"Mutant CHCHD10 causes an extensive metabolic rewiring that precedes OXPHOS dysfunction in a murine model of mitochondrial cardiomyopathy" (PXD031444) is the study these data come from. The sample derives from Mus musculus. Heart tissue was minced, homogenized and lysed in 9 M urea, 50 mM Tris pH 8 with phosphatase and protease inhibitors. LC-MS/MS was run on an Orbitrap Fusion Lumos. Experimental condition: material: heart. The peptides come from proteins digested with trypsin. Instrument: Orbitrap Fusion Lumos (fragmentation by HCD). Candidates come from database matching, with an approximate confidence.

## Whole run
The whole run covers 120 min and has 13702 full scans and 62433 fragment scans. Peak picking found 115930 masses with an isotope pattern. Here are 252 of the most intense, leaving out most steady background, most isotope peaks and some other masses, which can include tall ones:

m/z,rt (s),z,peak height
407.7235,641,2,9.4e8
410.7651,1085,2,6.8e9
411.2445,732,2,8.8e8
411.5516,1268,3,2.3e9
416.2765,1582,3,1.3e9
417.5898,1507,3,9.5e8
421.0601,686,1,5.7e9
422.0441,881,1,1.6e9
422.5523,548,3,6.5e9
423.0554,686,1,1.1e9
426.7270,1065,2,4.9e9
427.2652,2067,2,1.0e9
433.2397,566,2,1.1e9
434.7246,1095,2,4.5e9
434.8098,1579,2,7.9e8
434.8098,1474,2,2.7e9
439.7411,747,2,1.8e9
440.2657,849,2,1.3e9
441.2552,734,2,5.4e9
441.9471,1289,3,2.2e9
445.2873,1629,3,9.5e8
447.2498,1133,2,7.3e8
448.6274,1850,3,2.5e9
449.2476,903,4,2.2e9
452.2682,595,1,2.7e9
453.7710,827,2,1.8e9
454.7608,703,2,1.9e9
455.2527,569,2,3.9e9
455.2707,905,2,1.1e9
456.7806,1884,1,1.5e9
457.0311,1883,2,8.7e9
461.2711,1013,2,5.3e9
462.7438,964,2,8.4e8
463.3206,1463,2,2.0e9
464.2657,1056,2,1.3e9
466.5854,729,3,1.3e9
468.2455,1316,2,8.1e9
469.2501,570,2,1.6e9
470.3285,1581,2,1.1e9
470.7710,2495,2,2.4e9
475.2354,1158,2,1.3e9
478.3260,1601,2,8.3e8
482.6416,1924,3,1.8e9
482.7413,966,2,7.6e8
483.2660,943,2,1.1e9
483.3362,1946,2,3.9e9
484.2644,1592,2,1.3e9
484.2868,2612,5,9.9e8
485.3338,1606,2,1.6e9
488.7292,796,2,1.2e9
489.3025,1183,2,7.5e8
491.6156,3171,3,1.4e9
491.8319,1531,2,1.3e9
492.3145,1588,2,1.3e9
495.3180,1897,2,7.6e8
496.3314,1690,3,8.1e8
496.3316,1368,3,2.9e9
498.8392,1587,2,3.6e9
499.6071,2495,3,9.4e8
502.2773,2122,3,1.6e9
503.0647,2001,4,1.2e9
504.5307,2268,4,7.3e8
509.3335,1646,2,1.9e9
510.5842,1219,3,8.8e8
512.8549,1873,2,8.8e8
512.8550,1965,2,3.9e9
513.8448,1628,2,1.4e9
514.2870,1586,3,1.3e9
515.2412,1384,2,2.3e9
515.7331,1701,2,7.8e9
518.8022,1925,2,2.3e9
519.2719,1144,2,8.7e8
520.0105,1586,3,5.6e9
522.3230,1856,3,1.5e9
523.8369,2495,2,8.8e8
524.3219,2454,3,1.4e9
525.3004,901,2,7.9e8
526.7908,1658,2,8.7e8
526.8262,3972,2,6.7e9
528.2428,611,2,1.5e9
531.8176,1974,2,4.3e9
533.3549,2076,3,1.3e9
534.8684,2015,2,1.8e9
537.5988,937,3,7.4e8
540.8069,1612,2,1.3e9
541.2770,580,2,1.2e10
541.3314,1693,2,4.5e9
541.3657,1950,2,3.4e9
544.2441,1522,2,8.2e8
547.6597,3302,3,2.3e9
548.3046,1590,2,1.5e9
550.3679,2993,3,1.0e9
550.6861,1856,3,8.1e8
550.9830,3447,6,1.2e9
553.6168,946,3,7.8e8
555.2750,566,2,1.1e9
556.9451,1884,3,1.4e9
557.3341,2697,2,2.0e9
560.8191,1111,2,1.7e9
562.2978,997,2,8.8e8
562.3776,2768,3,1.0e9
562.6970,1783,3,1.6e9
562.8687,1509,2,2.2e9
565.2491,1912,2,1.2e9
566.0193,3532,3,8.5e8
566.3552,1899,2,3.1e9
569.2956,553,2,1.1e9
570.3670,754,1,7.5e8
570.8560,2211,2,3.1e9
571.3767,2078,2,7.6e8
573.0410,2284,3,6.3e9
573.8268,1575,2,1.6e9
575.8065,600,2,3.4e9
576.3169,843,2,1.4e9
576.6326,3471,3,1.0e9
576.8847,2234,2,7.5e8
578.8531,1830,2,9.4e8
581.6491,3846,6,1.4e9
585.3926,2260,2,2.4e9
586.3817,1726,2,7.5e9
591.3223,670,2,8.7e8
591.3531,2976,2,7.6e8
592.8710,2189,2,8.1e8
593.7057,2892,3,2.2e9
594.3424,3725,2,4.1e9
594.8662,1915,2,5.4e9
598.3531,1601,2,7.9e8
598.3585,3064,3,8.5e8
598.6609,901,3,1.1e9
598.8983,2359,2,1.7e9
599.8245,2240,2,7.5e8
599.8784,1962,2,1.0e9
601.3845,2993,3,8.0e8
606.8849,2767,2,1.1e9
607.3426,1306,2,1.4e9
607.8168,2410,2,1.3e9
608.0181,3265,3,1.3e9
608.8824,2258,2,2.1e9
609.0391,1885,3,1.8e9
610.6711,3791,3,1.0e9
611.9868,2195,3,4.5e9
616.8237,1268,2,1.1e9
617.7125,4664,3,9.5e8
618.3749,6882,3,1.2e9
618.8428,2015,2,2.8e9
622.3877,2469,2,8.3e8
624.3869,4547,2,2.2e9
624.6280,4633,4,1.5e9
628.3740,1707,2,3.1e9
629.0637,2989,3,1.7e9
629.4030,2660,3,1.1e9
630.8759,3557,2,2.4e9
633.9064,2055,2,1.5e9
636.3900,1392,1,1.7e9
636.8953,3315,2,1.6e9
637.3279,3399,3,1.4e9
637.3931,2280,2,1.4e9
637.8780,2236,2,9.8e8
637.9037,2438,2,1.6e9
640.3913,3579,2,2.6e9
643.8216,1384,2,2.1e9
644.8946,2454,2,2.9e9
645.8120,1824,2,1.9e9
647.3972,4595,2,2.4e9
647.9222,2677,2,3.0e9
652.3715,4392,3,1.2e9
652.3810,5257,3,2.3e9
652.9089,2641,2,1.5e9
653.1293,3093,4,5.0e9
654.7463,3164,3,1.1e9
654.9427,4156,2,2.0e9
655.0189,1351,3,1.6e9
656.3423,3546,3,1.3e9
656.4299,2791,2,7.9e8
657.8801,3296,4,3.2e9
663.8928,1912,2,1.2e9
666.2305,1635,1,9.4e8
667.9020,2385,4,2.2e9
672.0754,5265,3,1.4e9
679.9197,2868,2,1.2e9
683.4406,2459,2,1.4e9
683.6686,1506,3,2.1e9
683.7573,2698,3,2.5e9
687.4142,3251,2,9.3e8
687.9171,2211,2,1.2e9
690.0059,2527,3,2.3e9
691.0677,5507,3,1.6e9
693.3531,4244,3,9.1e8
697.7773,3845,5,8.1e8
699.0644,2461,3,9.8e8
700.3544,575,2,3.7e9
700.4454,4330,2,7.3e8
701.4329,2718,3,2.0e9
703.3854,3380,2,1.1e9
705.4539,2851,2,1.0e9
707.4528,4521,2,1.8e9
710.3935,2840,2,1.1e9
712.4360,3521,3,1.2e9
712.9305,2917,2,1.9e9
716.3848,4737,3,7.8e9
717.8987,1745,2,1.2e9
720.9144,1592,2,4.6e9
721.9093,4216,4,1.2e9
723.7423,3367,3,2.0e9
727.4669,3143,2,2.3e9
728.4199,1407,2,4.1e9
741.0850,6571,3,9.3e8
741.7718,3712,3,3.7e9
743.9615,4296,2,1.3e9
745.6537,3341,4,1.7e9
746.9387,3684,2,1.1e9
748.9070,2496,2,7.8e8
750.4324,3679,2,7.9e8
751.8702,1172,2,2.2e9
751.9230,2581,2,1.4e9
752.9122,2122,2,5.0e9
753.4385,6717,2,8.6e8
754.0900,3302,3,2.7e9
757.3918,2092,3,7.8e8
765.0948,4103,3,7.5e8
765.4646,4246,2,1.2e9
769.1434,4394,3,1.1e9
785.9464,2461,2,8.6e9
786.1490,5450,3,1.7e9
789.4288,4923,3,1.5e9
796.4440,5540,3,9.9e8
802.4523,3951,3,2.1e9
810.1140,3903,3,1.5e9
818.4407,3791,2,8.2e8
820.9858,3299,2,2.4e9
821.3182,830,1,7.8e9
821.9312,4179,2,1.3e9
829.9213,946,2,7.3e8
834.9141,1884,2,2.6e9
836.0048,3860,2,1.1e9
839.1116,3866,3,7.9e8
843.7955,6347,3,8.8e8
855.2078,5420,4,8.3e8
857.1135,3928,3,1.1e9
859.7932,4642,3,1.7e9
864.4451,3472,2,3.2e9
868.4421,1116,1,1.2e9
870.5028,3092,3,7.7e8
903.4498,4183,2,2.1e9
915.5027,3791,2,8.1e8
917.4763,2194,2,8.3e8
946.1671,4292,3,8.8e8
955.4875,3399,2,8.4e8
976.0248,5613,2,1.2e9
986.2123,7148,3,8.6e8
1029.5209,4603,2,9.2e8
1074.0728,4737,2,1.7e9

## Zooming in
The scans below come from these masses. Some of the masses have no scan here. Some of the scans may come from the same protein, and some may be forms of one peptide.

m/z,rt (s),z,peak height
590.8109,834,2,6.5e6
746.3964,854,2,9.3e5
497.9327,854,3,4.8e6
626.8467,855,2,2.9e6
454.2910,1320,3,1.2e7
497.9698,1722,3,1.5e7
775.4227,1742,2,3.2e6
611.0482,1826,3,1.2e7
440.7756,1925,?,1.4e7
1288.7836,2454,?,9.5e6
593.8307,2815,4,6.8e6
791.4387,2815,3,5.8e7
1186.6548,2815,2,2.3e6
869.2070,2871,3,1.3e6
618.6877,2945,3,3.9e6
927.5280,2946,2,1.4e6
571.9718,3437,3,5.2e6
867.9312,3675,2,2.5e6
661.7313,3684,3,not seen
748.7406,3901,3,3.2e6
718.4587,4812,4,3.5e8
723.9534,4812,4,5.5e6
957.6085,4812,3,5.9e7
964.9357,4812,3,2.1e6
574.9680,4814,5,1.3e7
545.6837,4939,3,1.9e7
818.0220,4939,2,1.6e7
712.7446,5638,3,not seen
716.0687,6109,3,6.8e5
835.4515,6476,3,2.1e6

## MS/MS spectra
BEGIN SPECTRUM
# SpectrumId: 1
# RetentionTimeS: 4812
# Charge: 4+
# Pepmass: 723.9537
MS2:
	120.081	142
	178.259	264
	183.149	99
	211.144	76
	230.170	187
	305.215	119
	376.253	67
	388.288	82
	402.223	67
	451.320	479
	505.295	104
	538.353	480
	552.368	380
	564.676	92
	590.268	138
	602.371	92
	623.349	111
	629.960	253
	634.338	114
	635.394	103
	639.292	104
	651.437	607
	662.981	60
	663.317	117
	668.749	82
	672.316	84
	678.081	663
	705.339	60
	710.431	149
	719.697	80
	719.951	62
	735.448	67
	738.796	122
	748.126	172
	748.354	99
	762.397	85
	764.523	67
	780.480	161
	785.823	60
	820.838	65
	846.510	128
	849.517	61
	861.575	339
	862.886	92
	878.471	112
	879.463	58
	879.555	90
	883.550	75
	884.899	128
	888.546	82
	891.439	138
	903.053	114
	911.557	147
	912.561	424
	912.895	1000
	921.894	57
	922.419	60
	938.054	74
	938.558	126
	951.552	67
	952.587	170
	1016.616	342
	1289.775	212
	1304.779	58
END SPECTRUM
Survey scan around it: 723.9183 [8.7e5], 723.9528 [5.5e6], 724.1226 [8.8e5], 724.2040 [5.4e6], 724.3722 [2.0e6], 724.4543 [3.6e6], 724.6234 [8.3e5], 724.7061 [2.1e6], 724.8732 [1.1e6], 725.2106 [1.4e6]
Assignments: 678.081 is b9^3+, 651.437 is y3, 538.353 is y2, 451.320 is y1, 1016.616 is b9^2+, 861.575 is y5, 748.126 is b11^3+, 952.587 is b8^2+, 710.431 is b10^3+, 846.510 is b6^2+, 305.215 is whole tag, 903.053 is b7^2+, 635.394 is b8^3+, 564.676 is b6^3+, 602.371 is b7^3+, 719.697 is precursor-NH3^4+, 764.523 is y4, 719.951 is precursor-NH3^4+ isotope, 785.823 is b12^3+
Best match: [TMTpro]-K[TMTpro]K[TMTpro]ELEEIVQPIISK[TMTpro] with a sodium ion in place of a proton (+21.982 Da); the site is not settled
Confidence: 0.90
Protein: Endoplasmic reticulum chaperone BiP (Hspa5, P20029)

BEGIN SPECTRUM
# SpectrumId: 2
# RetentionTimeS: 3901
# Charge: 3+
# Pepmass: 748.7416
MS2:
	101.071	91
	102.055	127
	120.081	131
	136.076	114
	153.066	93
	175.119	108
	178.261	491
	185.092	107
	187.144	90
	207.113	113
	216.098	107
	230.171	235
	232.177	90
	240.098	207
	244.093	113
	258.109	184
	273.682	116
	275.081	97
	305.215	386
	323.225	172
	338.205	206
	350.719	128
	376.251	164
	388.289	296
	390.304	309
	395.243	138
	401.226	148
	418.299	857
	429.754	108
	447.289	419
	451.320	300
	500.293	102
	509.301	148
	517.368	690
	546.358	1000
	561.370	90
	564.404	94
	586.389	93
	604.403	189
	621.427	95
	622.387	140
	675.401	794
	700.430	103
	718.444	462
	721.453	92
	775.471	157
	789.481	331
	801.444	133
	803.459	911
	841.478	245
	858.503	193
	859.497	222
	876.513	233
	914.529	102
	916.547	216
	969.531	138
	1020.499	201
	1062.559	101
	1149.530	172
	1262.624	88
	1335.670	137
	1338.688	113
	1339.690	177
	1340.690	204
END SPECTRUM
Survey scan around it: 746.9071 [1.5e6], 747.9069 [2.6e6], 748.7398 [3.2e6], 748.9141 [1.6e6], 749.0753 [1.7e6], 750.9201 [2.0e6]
Assignments: 546.358 is b3, 803.459 is b5, 675.401 is b4, 447.289 is b2, 305.215 is whole tag, 841.478 is y4, 916.547 is b6, 376.251 is b1, 969.531 is y5, 120.081 is imm(F), 102.055 is imm(E), 101.071 is imm(Q)
Best match: [TMTpro]-AAVEQLTEEQK[TMTpro]NEF
Confidence: 0.99
Protein: Troponin C, slow skeletal and cardiac muscles (Tnnc1, P19123)

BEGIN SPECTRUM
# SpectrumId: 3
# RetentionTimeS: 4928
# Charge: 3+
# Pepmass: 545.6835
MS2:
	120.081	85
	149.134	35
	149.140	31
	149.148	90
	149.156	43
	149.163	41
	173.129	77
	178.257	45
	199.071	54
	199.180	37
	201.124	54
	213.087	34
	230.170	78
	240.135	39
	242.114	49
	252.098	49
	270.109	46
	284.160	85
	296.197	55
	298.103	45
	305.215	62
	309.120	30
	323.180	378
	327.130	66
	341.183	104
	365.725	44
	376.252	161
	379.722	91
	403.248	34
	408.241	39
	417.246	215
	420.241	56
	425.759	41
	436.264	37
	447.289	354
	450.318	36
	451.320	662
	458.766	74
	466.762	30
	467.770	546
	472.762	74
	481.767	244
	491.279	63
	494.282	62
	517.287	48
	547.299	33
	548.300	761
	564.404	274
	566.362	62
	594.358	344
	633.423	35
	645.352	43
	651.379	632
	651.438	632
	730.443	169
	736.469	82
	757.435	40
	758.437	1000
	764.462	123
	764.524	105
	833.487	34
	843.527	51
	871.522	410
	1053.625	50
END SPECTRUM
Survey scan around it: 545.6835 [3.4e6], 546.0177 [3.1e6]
Assignments: 758.437 is b5, 548.300 is b3, 451.320 is y1, 651.438 is y3, 871.522 is b6, 564.404 is y2, 730.443 is a5, 764.524 is y4, 173.129 is int(IS-CO), 491.279 is b2, 305.215 is whole tag, 420.241 is b1, 201.124 is int(IS), 843.527 is a6, 1053.625 is b8-H2O, 645.352 is b4, 633.423 is y3-H2O
Best match: [TMTpro]-DAGPLLISLK[TMTpro]
Confidence: 0.99
Protein: Coronin-1A (Coro1a, O89053)

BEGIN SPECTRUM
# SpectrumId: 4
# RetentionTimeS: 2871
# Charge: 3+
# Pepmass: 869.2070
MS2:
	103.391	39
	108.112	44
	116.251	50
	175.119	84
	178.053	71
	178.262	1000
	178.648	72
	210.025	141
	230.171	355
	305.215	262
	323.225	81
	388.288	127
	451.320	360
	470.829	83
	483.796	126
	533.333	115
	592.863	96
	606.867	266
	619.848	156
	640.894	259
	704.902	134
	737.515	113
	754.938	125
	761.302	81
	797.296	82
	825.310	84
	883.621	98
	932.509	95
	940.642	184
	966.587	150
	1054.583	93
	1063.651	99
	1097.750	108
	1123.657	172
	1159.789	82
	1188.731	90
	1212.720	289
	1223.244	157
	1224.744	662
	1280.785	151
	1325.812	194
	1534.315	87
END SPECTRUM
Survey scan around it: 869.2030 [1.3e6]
Assignments: 451.320 is y1, 1212.720 is b5, 606.867 is b5^2+, 305.215 is whole tag, 640.894 is y6^2+, 1325.812 is b6, 940.642 is y3, 1280.785 is y6, 966.587 is b3, 483.796 is b3^2+, 533.333 is b4^2+, 883.621 is y2, 470.829 is y3^2+
Best match: [TMTpro]-NK[TMTpro]DVFIPQDGK[TMTpro]K[TMTpro]
Confidence: 0.90
Protein: Cysteine--tRNA ligase, cytoplasmic (Cars1, Q9ER72)

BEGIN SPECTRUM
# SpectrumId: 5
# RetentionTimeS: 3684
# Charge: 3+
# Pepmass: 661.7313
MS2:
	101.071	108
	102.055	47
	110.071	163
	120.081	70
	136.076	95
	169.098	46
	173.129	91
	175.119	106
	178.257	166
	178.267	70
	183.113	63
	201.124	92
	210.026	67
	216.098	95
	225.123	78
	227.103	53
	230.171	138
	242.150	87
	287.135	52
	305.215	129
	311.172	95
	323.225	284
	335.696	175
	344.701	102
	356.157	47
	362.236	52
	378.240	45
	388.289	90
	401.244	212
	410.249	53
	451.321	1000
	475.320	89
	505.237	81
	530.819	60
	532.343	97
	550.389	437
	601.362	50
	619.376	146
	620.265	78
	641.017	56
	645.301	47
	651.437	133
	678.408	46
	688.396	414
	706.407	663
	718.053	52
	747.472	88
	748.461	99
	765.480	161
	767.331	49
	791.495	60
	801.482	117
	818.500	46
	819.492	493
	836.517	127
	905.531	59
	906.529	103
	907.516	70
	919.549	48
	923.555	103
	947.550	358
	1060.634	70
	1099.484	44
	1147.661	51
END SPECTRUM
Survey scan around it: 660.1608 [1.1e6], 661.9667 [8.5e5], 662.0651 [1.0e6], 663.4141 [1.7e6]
Assignments: 451.321 is y1, 706.407 is b5, 819.492 is b6, 550.389 is y2, 688.396 is b5-H2O, 947.550 is b7, 765.480 is y4, 619.376 is b4, 651.437 is y3, 305.215 is whole tag, 836.517 is y5, 801.482 is b6-H2O, 101.071 is imm(Q), 906.529 is y6-NH3, 923.555 is y6, 532.343 is b3, 216.098 is int(NT), 201.124 is int(SI), 173.129 is int(SI-CO), 475.320 is b2, 747.472 is y4-H2O, 242.150 is int(IQ), 1060.634 is b8, 183.113 is int(SI-H2O), 791.495 is a6, 905.531 is y6-H2O, 410.249 is y5-NH3^2+, 287.135 is int(ANT), 362.236 is b1, 1147.661 is b9, 601.362 is b4-H2O, 919.549 is a7, 678.408 is a5, 818.500 is y5-H2O
Best match: [TMTpro]-GLGSSIQLSANTVK[TMTpro]
Confidence: 0.99
Protein: Adhesion G protein-coupled receptor L2 (Adgrl2, Q8JZZ7)

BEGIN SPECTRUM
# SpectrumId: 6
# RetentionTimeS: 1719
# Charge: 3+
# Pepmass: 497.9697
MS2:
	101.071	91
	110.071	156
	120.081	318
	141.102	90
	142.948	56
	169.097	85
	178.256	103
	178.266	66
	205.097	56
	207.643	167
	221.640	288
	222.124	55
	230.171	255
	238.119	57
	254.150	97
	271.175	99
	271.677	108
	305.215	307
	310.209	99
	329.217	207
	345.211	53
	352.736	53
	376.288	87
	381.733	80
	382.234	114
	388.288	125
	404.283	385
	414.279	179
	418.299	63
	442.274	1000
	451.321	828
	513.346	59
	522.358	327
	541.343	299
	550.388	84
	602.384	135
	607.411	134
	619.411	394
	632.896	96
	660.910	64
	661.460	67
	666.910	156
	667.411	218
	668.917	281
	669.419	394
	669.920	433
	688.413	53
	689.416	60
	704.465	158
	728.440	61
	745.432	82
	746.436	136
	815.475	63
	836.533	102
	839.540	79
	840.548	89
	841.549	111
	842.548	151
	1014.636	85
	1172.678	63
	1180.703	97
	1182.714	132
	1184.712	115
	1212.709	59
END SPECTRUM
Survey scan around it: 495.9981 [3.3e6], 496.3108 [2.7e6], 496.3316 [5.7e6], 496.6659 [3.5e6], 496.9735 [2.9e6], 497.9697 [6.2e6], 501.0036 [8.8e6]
Assignments: 442.274 is b1, 451.321 is y1, 619.411 is y3, 522.358 is y2, 120.081 is imm(F), 305.215 is whole tag, 541.343 is b2, 221.640 is b1^2+, 414.279 is a1, 110.071 is imm(H), 602.384 is y3-NH3, 310.209 is y3^2+, 271.175 is b2^2+, 101.071 is imm(Q), 141.102 is int(PA-CO), 169.097 is int(PA), 745.432 is b4, 513.346 is a2, 205.097 is int(FG), 688.413 is b3
Best match: [TMTpro]-HVFGQPAK[TMTpro]
Confidence: 0.99
Protein: Coronin-1A (Coro1a, O89053)

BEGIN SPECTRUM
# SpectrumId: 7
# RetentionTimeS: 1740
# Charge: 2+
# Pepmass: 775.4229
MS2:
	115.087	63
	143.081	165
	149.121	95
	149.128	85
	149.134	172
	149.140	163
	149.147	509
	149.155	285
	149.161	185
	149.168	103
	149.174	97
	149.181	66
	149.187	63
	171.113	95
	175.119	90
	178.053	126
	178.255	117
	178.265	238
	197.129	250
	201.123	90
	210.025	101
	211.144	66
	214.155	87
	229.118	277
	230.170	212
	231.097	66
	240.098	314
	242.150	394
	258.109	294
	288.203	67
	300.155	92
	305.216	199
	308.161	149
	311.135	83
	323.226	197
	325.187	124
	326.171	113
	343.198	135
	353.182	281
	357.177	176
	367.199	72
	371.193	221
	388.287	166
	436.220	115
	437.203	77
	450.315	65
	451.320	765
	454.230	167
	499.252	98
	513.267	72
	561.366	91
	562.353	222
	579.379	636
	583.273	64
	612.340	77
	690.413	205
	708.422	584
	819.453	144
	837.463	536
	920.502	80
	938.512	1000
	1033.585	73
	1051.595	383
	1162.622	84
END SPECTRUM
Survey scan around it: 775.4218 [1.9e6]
Assignments: 938.512 is y5, 451.320 is y1, 579.379 is y2, 708.422 is y3, 837.463 is y4, 242.150 is b3, 1051.595 is y6, 240.098 is int(EQ-H2O), 258.109 is int(EQ), 353.182 is b4-H2O, 229.118 is int(VE), 562.353 is y2-NH3, 371.193 is b4, 690.413 is y3-H2O, 305.216 is whole tag, 357.177 is int(VEQ), 143.081 is b2, 819.453 is y4-H2O, 343.198 is a4, 499.252 is b5, 171.113 is int(AV), 300.155 is int(AVE), 561.366 is y2-H2O, 201.123 is int(VE-CO), 214.155 is a3, 1162.622 is y7-NH3, 920.502 is y5-H2O, 612.340 is b6, 1033.585 is y6-H2O, 231.097 is int(TE), 115.087 is a2
Best match: AAVEQLTEEQK[TMTpro]
Confidence: 0.99
Protein: Troponin C, slow skeletal and cardiac muscles (Tnnc1, P19123)

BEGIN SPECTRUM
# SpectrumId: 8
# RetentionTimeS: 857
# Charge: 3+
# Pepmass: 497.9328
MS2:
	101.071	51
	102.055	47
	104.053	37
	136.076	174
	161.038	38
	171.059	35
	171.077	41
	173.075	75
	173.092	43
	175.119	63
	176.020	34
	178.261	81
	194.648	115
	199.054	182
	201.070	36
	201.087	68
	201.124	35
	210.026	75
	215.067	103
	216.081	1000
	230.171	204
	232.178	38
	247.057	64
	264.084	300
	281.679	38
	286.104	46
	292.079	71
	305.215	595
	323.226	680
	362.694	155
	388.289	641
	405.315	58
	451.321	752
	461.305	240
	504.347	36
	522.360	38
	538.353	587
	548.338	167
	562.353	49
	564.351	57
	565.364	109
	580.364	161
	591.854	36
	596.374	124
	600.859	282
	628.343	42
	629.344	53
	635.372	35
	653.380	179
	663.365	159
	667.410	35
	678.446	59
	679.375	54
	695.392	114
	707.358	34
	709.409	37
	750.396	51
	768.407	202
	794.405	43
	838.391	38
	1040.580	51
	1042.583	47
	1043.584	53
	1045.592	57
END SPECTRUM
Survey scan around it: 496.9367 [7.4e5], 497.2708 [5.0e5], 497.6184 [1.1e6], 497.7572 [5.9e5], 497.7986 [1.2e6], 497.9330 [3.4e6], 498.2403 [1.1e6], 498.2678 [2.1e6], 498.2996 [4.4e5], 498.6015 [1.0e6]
Assignments: 451.321 is y1, 305.215 is whole tag, 538.353 is y2, 264.084 is a2, 600.859 is y5^2+, 768.407 is y4, 653.380 is y3, 663.365 is int(K[TMTpro]DD), 362.694 is b3^2+, 292.079 is b2, 679.375 is int(MK[TMTpro]D), 750.396 is y4-H2O, 794.405 is int(MK[TMTpro]DD), 104.053 is imm(M), 591.854 is y5-H2O^2+, 635.372 is y3-H2O, 707.358 is b3-NH3
Best match: C[Carbamidomethyl]MK[TMTpro]DDSK[TMTpro]
Confidence: 0.99
Protein: Troponin C, slow skeletal and cardiac muscles (Tnnc1, P19123)

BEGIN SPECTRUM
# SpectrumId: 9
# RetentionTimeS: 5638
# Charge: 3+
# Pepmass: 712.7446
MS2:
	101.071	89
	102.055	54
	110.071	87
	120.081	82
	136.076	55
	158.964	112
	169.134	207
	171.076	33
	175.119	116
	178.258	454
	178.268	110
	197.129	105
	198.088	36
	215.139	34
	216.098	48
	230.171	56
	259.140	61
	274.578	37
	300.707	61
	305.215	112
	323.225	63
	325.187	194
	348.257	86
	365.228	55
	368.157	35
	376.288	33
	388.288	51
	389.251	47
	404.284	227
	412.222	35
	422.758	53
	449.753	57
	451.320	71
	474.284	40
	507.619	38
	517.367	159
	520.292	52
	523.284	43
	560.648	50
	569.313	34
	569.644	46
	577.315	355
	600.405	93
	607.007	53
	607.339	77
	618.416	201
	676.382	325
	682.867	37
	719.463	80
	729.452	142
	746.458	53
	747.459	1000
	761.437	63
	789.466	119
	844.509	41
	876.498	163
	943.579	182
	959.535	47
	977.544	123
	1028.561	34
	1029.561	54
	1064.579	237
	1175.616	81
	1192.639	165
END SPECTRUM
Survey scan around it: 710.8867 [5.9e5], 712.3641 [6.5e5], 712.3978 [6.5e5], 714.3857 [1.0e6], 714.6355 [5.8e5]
Assignments: 747.459 is b4, 577.315 is y5, 676.382 is y6, 1064.579 is y10, 404.284 is b1, 169.134 is int(PV-CO), 618.416 is b3, 325.187 is int(PVQ), 943.579 is b6, 1192.639 is y11, 876.498 is y8, 517.367 is b2, 729.452 is b4-H2O, 977.544 is y9, 789.466 is y7, 175.119 is y1, 305.215 is whole tag, 197.129 is int(PV), 600.405 is b3-H2O, 101.071 is imm(Q), 1175.616 is y11-NH3, 719.463 is a4, 259.140 is y2-NH3, 102.055 is imm(E), 520.292 is y4, 216.098 is int(QS), 389.251 is y3, 959.535 is y9-H2O, 844.509 is b5, 198.088 is int(QS-H2O), 412.222 is int(PVQS), 215.139 is int(LT), 376.288 is a1
Best match: [TMTpro]-VLTEPVQSTSLVGMLTR picked at isotope +1
Confidence: 0.99
Protein: Protein phosphatase 1 regulatory subunit 21 (Ppp1r21, Q3TDD9)

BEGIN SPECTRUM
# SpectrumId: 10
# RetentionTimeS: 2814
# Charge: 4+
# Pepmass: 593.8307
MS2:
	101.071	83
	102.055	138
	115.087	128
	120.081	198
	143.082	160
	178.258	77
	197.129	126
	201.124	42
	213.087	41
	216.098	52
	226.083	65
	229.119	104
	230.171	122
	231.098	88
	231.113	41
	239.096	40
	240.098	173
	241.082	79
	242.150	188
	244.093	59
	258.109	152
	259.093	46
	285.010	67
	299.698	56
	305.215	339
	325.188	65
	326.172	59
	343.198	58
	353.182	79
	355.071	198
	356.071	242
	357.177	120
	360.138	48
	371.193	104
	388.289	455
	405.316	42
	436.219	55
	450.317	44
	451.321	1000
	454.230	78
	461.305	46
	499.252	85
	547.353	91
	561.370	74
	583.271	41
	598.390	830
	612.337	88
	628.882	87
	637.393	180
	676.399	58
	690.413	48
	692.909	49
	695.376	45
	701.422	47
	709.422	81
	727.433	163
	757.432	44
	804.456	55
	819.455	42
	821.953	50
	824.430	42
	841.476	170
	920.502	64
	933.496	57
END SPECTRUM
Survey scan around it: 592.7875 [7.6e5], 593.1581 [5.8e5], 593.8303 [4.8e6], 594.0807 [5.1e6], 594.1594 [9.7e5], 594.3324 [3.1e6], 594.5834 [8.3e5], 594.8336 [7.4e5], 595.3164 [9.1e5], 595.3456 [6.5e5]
Relative to scan 7, this peptide measures about 822.46 Da heavier. The peaks in common include that scan's b2, b3, b4, b5, b6 and y1.
Assignments: 451.321 is y1, 598.390 is y2, 305.215 is whole tag, 120.081 is imm(F), 242.150 is b3, 637.393 is y5^2+, 240.098 is int(EQ-H2O), 841.476 is y4, 727.433 is y3, 143.082 is b2, 258.109 is int(EQ), 102.055 is imm(E), 115.087 is a2, 357.177 is int(VEQ), 371.193 is b4, 229.119 is int(VE), 547.353 is int(K[TMTpro]N), 231.098 is int(TE), 612.337 is b6, 628.882 is y5-NH3^2+, 499.252 is b5, 101.071 is imm(Q), 709.422 is y3-H2O, 241.082 is int(EE-H2O), 353.182 is b4-H2O, 561.370 is int(QK[TMTpro]), 226.083 is int(NE-H2O), 244.093 is int(NE), 676.399 is int(K[TMTpro]NE), 343.198 is a4, 299.698 is y2^2+, 804.456 is int(EQK[TMTpro]N), 216.098 is int(NE-CO), 821.953 is y8-NH3^2+, 692.909 is y6-NH3^2+, 690.413 is int(EQK[TMTpro]), 360.138 is int(TEE), 701.422 is y6^2+, 259.093 is int(EE), 695.376 is b7-H2O, 757.432 is y7-NH3^2+, 201.124 is int(VE-CO), 819.455 is int(EEQK[TMTpro]), 213.087 is int(TE-H2O)
Best match: AAVEQLTEEQK[TMTpro]NEFK[TMTpro]
Confidence: 0.99
Protein: Troponin C, slow skeletal and cardiac muscles (Tnnc1, P19123)

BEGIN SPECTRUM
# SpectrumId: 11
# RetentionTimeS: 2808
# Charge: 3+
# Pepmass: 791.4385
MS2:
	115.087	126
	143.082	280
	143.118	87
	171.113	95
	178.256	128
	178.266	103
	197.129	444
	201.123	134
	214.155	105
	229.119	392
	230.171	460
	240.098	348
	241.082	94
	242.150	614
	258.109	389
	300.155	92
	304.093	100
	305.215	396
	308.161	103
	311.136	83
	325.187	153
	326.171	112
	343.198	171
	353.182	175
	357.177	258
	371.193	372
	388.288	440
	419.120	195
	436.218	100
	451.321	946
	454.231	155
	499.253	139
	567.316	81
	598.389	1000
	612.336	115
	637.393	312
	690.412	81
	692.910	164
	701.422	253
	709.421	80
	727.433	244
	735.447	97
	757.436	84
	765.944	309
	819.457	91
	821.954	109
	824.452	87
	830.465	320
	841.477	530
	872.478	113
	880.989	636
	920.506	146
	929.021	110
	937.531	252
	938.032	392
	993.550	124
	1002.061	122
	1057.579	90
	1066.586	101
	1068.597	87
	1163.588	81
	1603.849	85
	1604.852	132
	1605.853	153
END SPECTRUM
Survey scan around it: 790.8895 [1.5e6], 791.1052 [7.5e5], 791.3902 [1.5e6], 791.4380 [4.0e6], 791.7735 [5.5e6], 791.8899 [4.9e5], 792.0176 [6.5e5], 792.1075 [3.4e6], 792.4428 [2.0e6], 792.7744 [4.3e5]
Same neutral mass as scan 10, at another charge and at about the same time. Shared peaks include scan 10's b5, b6, y1, y2, y3, y4, y5^2+ and y6^2+.
Assignments: 598.389 is y2, 451.321 is y1, 880.989 is y9^2+, 242.150 is b3, 841.477 is y4, 305.215 is whole tag, 229.119 is int(VE), 938.032 is y10^2+ isotope, 258.109 is int(EQ), 371.193 is b4, 240.098 is int(EQ-H2O), 830.465 is y8^2+, 637.393 is y5^2+, 765.944 is y7^2+, 143.082 is b2, 357.177 is int(VEQ), 701.422 is y6^2+, 937.531 is y10^2+, 727.433 is y3, 353.182 is b4-H2O, 343.198 is a4, 692.910 is y6-NH3^2+, 499.253 is b5, 201.123 is int(VE-CO), 115.087 is a2, 612.336 is b6, 872.478 is y9-NH3^2+, 929.021 is y10-NH3^2+, 821.954 is y8-NH3^2+, 214.155 is a3, 171.113 is int(AV), 300.155 is int(AVE), 819.457 is int(EEQK[TMTpro]), 143.118 is int(AV-CO), 824.452 is y4-NH3, 757.436 is y7-NH3^2+, 690.412 is int(EQK[TMTpro]), 709.421 is y3-H2O
Best match: AAVEQLTEEQK[TMTpro]NEFK[TMTpro]
Confidence: 0.99
Protein: Troponin C, slow skeletal and cardiac muscles (Tnnc1, P19123)

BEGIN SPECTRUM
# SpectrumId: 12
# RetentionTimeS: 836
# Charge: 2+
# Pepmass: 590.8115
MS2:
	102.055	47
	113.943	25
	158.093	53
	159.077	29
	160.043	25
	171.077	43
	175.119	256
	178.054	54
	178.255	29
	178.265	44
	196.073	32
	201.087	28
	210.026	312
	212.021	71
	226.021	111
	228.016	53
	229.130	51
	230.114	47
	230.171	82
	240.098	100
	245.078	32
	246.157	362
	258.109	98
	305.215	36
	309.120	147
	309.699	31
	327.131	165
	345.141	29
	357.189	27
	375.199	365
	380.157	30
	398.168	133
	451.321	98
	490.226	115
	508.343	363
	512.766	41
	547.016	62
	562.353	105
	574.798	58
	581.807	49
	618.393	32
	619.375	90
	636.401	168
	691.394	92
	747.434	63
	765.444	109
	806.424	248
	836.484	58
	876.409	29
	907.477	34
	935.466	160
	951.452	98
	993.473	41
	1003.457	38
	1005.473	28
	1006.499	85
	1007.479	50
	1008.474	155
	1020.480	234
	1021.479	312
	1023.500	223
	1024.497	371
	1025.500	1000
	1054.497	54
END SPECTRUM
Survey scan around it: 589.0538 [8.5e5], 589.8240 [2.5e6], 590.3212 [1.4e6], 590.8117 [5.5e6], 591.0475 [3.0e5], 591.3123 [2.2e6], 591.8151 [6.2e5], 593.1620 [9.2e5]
Assignments: 508.343 is y2, 636.401 is y3, 327.131 is b4-H2O, 398.168 is b5-H2O, 765.444 is y4, 240.098 is b3-H2O, 451.321 is y1, 258.109 is b3, 619.375 is y3-NH3, 747.434 is y4-H2O, 836.484 is y5, 581.807 is precursor-H2O^2+, 102.055 is imm(E), 230.114 is a3, 171.077 is b2, 305.215 is whole tag, 618.393 is y3-H2O, 345.141 is b4
Best match: [Acetyl]-AGSSAEQGK[TMTpro]
Confidence: 0.99
Protein: a variant or close relative of Cysteine--tRNA ligase, cytoplasmic (Cars1, Q9ER72)

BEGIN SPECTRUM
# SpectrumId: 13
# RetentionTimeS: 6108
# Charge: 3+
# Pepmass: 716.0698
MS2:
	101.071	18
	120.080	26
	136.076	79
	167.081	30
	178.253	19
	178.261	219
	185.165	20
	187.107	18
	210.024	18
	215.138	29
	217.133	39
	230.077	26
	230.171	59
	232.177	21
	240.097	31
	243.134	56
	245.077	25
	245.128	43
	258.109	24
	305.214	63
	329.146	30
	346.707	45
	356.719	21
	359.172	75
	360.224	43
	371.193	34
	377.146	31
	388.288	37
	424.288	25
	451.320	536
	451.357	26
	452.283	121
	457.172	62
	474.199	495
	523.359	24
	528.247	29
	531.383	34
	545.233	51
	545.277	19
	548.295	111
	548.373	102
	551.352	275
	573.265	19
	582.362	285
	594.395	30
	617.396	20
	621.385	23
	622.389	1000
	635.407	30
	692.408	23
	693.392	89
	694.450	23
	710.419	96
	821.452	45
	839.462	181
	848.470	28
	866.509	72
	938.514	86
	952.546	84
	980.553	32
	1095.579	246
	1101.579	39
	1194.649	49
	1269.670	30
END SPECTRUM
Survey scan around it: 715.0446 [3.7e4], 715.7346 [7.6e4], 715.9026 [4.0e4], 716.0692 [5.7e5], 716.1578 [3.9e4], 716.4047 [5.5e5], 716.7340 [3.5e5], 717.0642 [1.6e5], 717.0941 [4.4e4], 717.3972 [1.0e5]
Assignments: 622.389 is b3, 451.320 is y1, 474.199 is int(PFND), 582.362 is y2, 551.352 is b2, 1095.579 is b7, 839.462 is y4, 452.283 is b1, 710.419 is y3, 693.392 is y3-NH3, 952.546 is y5, 359.172 is int(PFN), 866.509 is b5, 305.214 is whole tag, 243.134 is int(IE), 1194.649 is b8, 821.452 is y4-H2O, 245.128 is int(PF), 217.133 is int(PF-CO), 371.193 is int(IEQ), 980.553 is b6, 377.146 is int(FND), 240.097 is int(EQ-H2O), 594.395 is a3, 329.146 is int(NDV), 215.138 is int(IE-CO), 230.077 is int(ND), 120.080 is imm(F), 424.288 is a1, 523.359 is a2, 258.109 is int(EQ), 692.408 is y3-H2O, 573.265 is int(PFNDV), 101.071 is imm(Q)
Best match: [TMTpro]-FVAPFNDVIEQMK[TMTpro]
Confidence: 0.99
Protein: BRCA1-associated protein (Brap, Q99MP8)

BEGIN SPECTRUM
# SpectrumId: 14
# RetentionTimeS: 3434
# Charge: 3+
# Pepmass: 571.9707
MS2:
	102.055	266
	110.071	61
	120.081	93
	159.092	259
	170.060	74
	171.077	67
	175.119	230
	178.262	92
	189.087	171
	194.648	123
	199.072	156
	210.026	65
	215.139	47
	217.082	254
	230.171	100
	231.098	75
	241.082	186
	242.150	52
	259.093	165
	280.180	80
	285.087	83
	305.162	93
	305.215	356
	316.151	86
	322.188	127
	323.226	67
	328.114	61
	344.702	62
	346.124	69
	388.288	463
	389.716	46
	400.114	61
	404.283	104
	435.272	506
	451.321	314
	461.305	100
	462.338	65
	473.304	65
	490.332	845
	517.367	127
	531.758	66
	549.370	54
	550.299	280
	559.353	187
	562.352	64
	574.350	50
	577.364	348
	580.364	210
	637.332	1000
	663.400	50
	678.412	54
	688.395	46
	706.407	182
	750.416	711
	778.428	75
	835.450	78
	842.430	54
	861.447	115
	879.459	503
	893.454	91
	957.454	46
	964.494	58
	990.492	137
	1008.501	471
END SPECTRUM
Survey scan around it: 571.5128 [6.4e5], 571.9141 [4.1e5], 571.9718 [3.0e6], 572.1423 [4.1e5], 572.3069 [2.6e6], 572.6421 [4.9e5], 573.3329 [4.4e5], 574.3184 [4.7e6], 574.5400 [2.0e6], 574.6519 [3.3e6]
Assignments: 637.332 is y5, 490.332 is b2, 750.416 is y6, 435.272 is y3, 879.459 is y7, 1008.501 is y8, 305.215 is whole tag, 577.364 is b3, 550.299 is y4, 102.055 is imm(E), 217.082 is int(SE), 175.119 is y1, 559.353 is b3-H2O, 241.082 is int(EE-H2O), 706.407 is b4, 189.087 is int(SE-CO), 259.093 is int(EE), 199.072 is int(SE-H2O), 990.492 is y8-H2O, 322.188 is y2, 861.447 is y7-H2O, 120.081 is imm(F), 305.162 is y2-NH3, 316.151 is int(LSD), 280.180 is b3-H2O^2+, 835.450 is b5, 231.098 is int(EE-CO), 778.428 is int(K[TMTpro]SEE), 346.124 is int(SEE), 473.304 is b2-NH3, 462.338 is a2, 344.702 is b4-H2O^2+, 328.114 is int(SEE-H2O), 964.494 is b6, 549.370 is a3, 678.412 is a4, 688.395 is b4-H2O
Best match: GK[TMTpro]SEEELSDLFR
Confidence: 0.99
Protein: Troponin C, slow skeletal and cardiac muscles (Tnnc1, P19123)

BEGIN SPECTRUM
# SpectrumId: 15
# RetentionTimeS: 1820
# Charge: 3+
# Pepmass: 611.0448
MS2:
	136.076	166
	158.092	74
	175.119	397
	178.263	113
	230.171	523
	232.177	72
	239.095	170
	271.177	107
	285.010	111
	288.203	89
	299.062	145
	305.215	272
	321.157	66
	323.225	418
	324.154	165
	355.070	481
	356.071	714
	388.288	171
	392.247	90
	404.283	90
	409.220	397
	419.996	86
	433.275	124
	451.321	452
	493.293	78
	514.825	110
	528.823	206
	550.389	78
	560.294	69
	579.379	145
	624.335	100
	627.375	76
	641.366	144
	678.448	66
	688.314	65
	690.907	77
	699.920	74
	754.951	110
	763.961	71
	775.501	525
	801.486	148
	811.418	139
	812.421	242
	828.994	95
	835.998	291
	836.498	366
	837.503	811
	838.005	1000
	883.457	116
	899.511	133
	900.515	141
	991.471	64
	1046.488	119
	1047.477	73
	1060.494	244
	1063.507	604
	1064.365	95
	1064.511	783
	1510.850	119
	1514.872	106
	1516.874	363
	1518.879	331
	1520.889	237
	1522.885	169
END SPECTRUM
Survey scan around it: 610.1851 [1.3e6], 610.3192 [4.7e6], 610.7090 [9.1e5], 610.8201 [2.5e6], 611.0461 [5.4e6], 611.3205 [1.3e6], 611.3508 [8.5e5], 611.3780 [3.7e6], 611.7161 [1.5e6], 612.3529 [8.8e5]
Assignments: 775.501 is y4, 451.321 is y1, 305.215 is whole tag, 528.823 is b4^2+, 579.379 is y2, 624.335 is b3, 392.247 is b1, 493.293 is b2, 690.907 is b7^2+, 678.448 is y3
Best match: [TMTpro]-STMK[TMTpro]PVQK[TMTpro]
Confidence: 0.90
Protein: Endoplasmic reticulum chaperone BiP (Hspa5, P20029)

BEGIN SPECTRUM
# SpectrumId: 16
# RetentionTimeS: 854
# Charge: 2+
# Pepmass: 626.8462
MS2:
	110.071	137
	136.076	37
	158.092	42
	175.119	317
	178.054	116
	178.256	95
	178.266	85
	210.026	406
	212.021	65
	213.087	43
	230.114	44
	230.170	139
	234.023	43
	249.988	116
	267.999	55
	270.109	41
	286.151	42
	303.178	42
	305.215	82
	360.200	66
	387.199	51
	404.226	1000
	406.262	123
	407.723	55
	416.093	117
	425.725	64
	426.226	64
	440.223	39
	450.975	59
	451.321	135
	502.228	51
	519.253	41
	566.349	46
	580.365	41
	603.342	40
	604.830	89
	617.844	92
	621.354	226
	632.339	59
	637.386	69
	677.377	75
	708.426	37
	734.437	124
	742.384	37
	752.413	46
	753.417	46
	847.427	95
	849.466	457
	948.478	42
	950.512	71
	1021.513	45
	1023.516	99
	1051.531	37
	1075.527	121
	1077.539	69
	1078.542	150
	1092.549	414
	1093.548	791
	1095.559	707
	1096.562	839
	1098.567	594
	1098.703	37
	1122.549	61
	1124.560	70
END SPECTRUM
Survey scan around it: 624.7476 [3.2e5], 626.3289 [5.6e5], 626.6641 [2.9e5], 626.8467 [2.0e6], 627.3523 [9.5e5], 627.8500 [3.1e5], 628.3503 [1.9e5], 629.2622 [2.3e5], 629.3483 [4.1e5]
Assignments: 175.119 is y1, 621.354 is b3, 734.437 is b4, 406.262 is b1, 847.427 is y7, 617.844 is precursor-H2O^2+, 305.215 is whole tag, 950.512 is b6, 632.339 is y5, 502.228 is y4-NH3, 303.178 is y2, 286.151 is y2-NH3, 158.092 is y1-NH3, 519.253 is y4, 603.342 is b3-H2O, 742.384 is y6-H2O
Best match: [TMTpro]-TSQLESQR
Confidence: 0.60
Protein: BRCA1-associated protein (Brap, Q99MP8), if the peptide is right

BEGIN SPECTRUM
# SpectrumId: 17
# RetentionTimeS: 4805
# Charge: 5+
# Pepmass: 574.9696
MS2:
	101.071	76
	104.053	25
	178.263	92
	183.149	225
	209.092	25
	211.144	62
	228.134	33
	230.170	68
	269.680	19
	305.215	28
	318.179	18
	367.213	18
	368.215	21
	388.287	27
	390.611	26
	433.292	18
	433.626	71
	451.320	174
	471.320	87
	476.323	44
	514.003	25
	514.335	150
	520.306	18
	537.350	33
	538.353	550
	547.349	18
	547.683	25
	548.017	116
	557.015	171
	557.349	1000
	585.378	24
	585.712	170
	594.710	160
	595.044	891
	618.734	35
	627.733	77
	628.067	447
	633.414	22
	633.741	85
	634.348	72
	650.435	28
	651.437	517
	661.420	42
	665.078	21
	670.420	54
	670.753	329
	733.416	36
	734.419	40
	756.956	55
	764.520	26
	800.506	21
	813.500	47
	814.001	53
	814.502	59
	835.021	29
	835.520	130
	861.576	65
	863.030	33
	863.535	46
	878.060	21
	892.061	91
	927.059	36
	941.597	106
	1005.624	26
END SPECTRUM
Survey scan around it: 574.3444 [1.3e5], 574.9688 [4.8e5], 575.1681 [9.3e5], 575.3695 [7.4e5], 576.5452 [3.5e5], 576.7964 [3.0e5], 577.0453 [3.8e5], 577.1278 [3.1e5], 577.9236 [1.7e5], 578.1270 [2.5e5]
Compared with scan 1, the neutral mass is about 21.97 Da lighter. The peaks in common include scan 1's y1, y2, y3, y4 and y5. Moved by the same mass, divided by the ion's charge: that scan's b6^2+ to 835.520, b6^3+ to 557.349, b7^2+ to 892.061, b7^3+ to 595.044, b8^2+ to 941.597.
Assignments: 557.349 is b6^3+, 595.044 is b7^3+, 538.353 is y2, 651.437 is y3, 628.067 is b8^3+, 670.753 is b9^3+, 183.149 is int(PI-CO), 451.320 is y1, 514.335 is b5^3+, 835.520 is b6^2+, 941.597 is b8^2+, 892.061 is b7^2+, 471.320 is b4^3+, 101.071 is imm(Q), 433.626 is b3^3+, 861.576 is y5, 211.144 is int(PI), 228.134 is int(VQ), 305.215 is whole tag, 1005.624 is b9^2+, 390.611 is b2^3+, 764.520 is y4, 269.680 is y2^2+
Best match: [TMTpro]-K[TMTpro]K[TMTpro]ELEEIVQPIISK[TMTpro]
Confidence: 0.99
Protein: Endoplasmic reticulum chaperone BiP (Hspa5, P20029)

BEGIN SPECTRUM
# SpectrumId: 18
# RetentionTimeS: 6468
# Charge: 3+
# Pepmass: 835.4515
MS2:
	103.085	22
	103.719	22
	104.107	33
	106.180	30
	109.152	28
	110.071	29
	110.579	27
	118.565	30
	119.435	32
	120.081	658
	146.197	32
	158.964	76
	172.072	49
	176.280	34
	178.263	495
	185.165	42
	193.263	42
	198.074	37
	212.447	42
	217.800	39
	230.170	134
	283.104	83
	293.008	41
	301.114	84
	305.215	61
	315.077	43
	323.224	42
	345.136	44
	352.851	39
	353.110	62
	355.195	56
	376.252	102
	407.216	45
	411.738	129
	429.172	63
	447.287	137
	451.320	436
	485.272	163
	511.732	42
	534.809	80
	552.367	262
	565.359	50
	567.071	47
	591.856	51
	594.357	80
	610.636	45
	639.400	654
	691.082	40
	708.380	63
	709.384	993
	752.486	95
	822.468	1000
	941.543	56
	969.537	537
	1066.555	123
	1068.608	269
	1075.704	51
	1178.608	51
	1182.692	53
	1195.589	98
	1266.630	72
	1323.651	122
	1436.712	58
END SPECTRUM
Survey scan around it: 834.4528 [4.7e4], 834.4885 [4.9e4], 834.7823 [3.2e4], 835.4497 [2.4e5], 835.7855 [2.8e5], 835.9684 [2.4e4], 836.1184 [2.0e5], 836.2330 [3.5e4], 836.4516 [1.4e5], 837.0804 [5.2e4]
Assignments: 822.468 is b5, 709.384 is b4, 120.081 is imm(F), 639.400 is y3, 969.537 is b6, 451.320 is y1, 1068.608 is b7, 552.367 is y2, 485.272 is y6^2+, 447.287 is b2, 1066.555 is y7, 1323.651 is y10, 376.252 is b1, 1195.589 is y8, 752.486 is y4, 594.357 is b3, 1266.630 is y9, 305.215 is whole tag, 941.543 is a6, 315.077 is int(D[Dehydrated]GC[Carbamidomethyl])
Best match: [TMTpro]-AAFDIFVLGAED[Dehydrated]GC[Carbamidomethyl]ISTK[TMTpro]
Confidence: 0.50
Protein: Troponin C, slow skeletal and cardiac muscles (Tnnc1, P19123), if the peptide is right

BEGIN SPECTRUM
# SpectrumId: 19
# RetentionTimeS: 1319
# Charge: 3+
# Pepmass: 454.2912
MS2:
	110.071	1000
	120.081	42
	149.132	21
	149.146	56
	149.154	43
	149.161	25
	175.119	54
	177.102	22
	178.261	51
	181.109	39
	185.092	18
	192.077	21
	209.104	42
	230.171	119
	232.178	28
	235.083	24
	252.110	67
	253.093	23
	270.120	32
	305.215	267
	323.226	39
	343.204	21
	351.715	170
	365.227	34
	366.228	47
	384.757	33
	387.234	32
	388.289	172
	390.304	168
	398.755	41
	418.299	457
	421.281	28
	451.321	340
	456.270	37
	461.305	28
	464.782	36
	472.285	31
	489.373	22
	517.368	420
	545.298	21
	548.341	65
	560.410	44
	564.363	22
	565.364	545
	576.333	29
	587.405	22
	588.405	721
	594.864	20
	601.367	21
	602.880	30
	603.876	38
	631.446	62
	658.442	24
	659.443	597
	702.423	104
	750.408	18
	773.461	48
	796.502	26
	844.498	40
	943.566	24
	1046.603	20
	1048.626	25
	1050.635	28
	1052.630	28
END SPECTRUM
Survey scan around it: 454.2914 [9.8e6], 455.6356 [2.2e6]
Assignments: 110.071 is imm(H), 588.405 is b3, 659.443 is b4, 565.364 is y2, 418.299 is b1, 517.368 is b2, 451.321 is y1, 305.215 is whole tag, 351.715 is y3^2+, 390.304 is a1, 702.423 is y3, 252.110 is int(HN), 548.341 is y2-NH3, 631.446 is a4, 773.461 is y4, 560.410 is a3, 209.104 is int(AH), 398.755 is b5^2+, 844.498 is y5, 181.109 is int(AH-CO), 387.234 is y4^2+, 472.285 is y6^2+, 796.502 is b5, 943.566 is y6, 489.373 is a2, 343.204 is y3-NH3^2+
Best match: [TMTpro]-IVAAHNK[TMTpro]
Confidence: 0.99
Protein: Small ribosomal subunit protein bS16m (Mrps16, Q9CPX7)

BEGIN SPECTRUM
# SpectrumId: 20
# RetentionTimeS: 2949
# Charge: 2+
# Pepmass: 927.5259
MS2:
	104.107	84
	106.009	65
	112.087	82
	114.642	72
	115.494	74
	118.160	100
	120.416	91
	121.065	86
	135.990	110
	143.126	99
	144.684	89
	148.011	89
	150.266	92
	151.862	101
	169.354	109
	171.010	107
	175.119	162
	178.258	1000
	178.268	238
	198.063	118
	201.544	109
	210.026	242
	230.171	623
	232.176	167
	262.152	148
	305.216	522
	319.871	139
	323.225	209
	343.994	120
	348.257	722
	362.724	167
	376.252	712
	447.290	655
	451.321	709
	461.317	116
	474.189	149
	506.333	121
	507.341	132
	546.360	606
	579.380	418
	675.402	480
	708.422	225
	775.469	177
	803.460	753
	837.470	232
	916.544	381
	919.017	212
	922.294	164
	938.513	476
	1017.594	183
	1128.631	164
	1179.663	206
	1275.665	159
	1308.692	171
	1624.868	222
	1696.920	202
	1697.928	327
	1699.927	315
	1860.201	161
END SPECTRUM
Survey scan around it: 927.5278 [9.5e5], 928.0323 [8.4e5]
Relative to scan 7, this peptide measures about 304.21 Da heavier. The peaks in common include that scan's y1, y2, y3, y4 and y5. Shifted by that mass: that scan's b2 to 447.290, b3 to 546.360, b4 to 675.402, b5 to 803.460, b6 to 916.544.
Assignments: 803.460 is b5, 348.257 is a1, 376.252 is b1, 451.321 is y1, 447.290 is b2, 546.360 is b3, 305.216 is whole tag, 675.402 is b4, 938.513 is y5, 579.380 is y2, 916.544 is b6, 837.470 is y4, 708.422 is y3, 919.017 is precursor-NH3^2+, 1179.663 is y7, 1017.594 is b7, 775.469 is a5, 1308.692 is y8, 1128.631 is b8-H2O
Best match: [TMTpro]-AAVEQLTEEQK[TMTpro]
Confidence: 0.99
Protein: Troponin C, slow skeletal and cardiac muscles (Tnnc1, P19123)

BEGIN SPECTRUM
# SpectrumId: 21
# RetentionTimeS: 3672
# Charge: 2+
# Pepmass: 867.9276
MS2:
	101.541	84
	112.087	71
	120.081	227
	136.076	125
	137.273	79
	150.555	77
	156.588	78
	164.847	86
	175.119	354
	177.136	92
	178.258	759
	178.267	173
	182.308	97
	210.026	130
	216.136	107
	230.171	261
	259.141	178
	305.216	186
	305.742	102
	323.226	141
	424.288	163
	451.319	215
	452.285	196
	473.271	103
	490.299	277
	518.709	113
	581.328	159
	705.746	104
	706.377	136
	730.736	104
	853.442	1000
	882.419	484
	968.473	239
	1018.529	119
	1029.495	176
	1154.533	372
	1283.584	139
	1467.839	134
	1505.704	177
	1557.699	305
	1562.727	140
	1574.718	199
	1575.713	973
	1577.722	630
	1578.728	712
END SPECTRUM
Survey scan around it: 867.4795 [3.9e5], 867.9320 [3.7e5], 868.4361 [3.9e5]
Assignments: 853.442 is y7, 882.419 is b5, 1154.533 is y10, 175.119 is y1, 490.299 is y4, 968.473 is y8, 120.081 is imm(F), 452.285 is b1, 305.216 is whole tag, 259.141 is y2-NH3, 1029.495 is b6, 424.288 is a1, 581.328 is b2, 1283.584 is y11, 706.377 is y6, 473.271 is y4-NH3, 112.087 is imm(R-NH3)
Best match: [TMTpro]-FEGEDFSETLTR
Confidence: 0.99
Protein: Endoplasmic reticulum chaperone BiP (Hspa5, P20029)

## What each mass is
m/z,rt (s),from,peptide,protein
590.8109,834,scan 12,[Acetyl]-AGSSAEQGK[TMTpro],a variant or close relative of Cars1
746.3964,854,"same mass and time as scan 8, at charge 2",C[Carbamidomethyl]MK[TMTpro]DDSK[TMTpro],Tnnc1
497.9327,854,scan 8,C[Carbamidomethyl]MK[TMTpro]DDSK[TMTpro],Tnnc1
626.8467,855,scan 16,[TMTpro]-TSQLESQR (uncertain),"Brap, if the peptide is right"
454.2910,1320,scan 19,[TMTpro]-IVAAHNK[TMTpro],Mrps16
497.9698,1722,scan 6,[TMTpro]-HVFGQPAK[TMTpro],Coro1a
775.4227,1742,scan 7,AAVEQLTEEQK[TMTpro],Tnnc1
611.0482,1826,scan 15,[TMTpro]-STMK[TMTpro]PVQK[TMTpro],Hspa5
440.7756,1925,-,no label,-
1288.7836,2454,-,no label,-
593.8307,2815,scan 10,AAVEQLTEEQK[TMTpro]NEFK[TMTpro],Tnnc1
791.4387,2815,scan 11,AAVEQLTEEQK[TMTpro]NEFK[TMTpro],Tnnc1
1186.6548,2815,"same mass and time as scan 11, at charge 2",AAVEQLTEEQK[TMTpro]NEFK[TMTpro],Tnnc1
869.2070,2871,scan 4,[TMTpro]-NK[TMTpro]DVFIPQDGK[TMTpro]K[TMTpro],Cars1
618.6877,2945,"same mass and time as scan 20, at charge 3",[TMTpro]-AAVEQLTEEQK[TMTpro],Tnnc1
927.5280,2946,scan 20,[TMTpro]-AAVEQLTEEQK[TMTpro],Tnnc1
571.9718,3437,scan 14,GK[TMTpro]SEEELSDLFR,Tnnc1
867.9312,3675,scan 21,[TMTpro]-FEGEDFSETLTR,Hspa5
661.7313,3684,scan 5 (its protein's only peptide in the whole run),[TMTpro]-GLGSSIQLSANTVK[TMTpro],Adgrl2 (rests on one peptide)
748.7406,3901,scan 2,[TMTpro]-AAVEQLTEEQK[TMTpro]NEF,Tnnc1
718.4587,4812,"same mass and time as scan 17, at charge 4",[TMTpro]-K[TMTpro]K[TMTpro]ELEEIVQPIISK[TMTpro],Hspa5
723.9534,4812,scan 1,[TMTpro]-K[TMTpro]K[TMTpro]ELEEIVQPIISK[TMTpro] with a sodium ion in place of a proton (+21.982 Da); the site is not settled,Hspa5
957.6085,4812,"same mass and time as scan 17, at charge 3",[TMTpro]-K[TMTpro]K[TMTpro]ELEEIVQPIISK[TMTpro],Hspa5
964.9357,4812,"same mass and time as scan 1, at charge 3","[TMTpro]-K[TMTpro]K[TMTpro]ELEEIVQPIISK[TMTpro], carrying a sodium ion in place of a proton (+21.982 Da) at an undetermined site",Hspa5
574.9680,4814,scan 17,[TMTpro]-K[TMTpro]K[TMTpro]ELEEIVQPIISK[TMTpro],Hspa5
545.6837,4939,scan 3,[TMTpro]-DAGPLLISLK[TMTpro],Coro1a
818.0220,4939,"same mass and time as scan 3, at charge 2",[TMTpro]-DAGPLLISLK[TMTpro],Coro1a
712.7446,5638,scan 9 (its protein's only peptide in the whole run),[TMTpro]-VLTEPVQSTSLVGMLTR picked at isotope +1,Ppp1r21 (rests on one peptide)
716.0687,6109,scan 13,[TMTpro]-FVAPFNDVIEQMK[TMTpro],Brap
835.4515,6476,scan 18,[TMTpro]-AAFDIFVLGAED[Dehydrated]GC[Carbamidomethyl]ISTK[TMTpro] (only a guess),"Tnnc1, if the peptide is right"

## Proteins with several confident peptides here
- Scans 1, 15, 17 and 21: 3 peptides of Endoplasmic reticulum chaperone BiP (Hspa5, P20029). These scans cover residues 314-325, 338-345 and 621-634 of its 655 residues.
- Scans 2, 7, 8, 10, 11, 14 and 20: 5 peptides of Troponin C, slow skeletal and cardiac muscles (Tnnc1, P19123). These scans cover residues 7-21 and 84-102 of its 161 residues. Scan 18 may belong here too.
- Scans 3 and 6: 2 peptides of Coronin-1A (Coro1a, O89053). These scans cover residues 13-20 and 384-393 of its 461 residues.
- Scans 4 and 12: 2 peptides of Cysteine--tRNA ligase, cytoplasmic (Cars1, Q9ER72) or of its close relatives.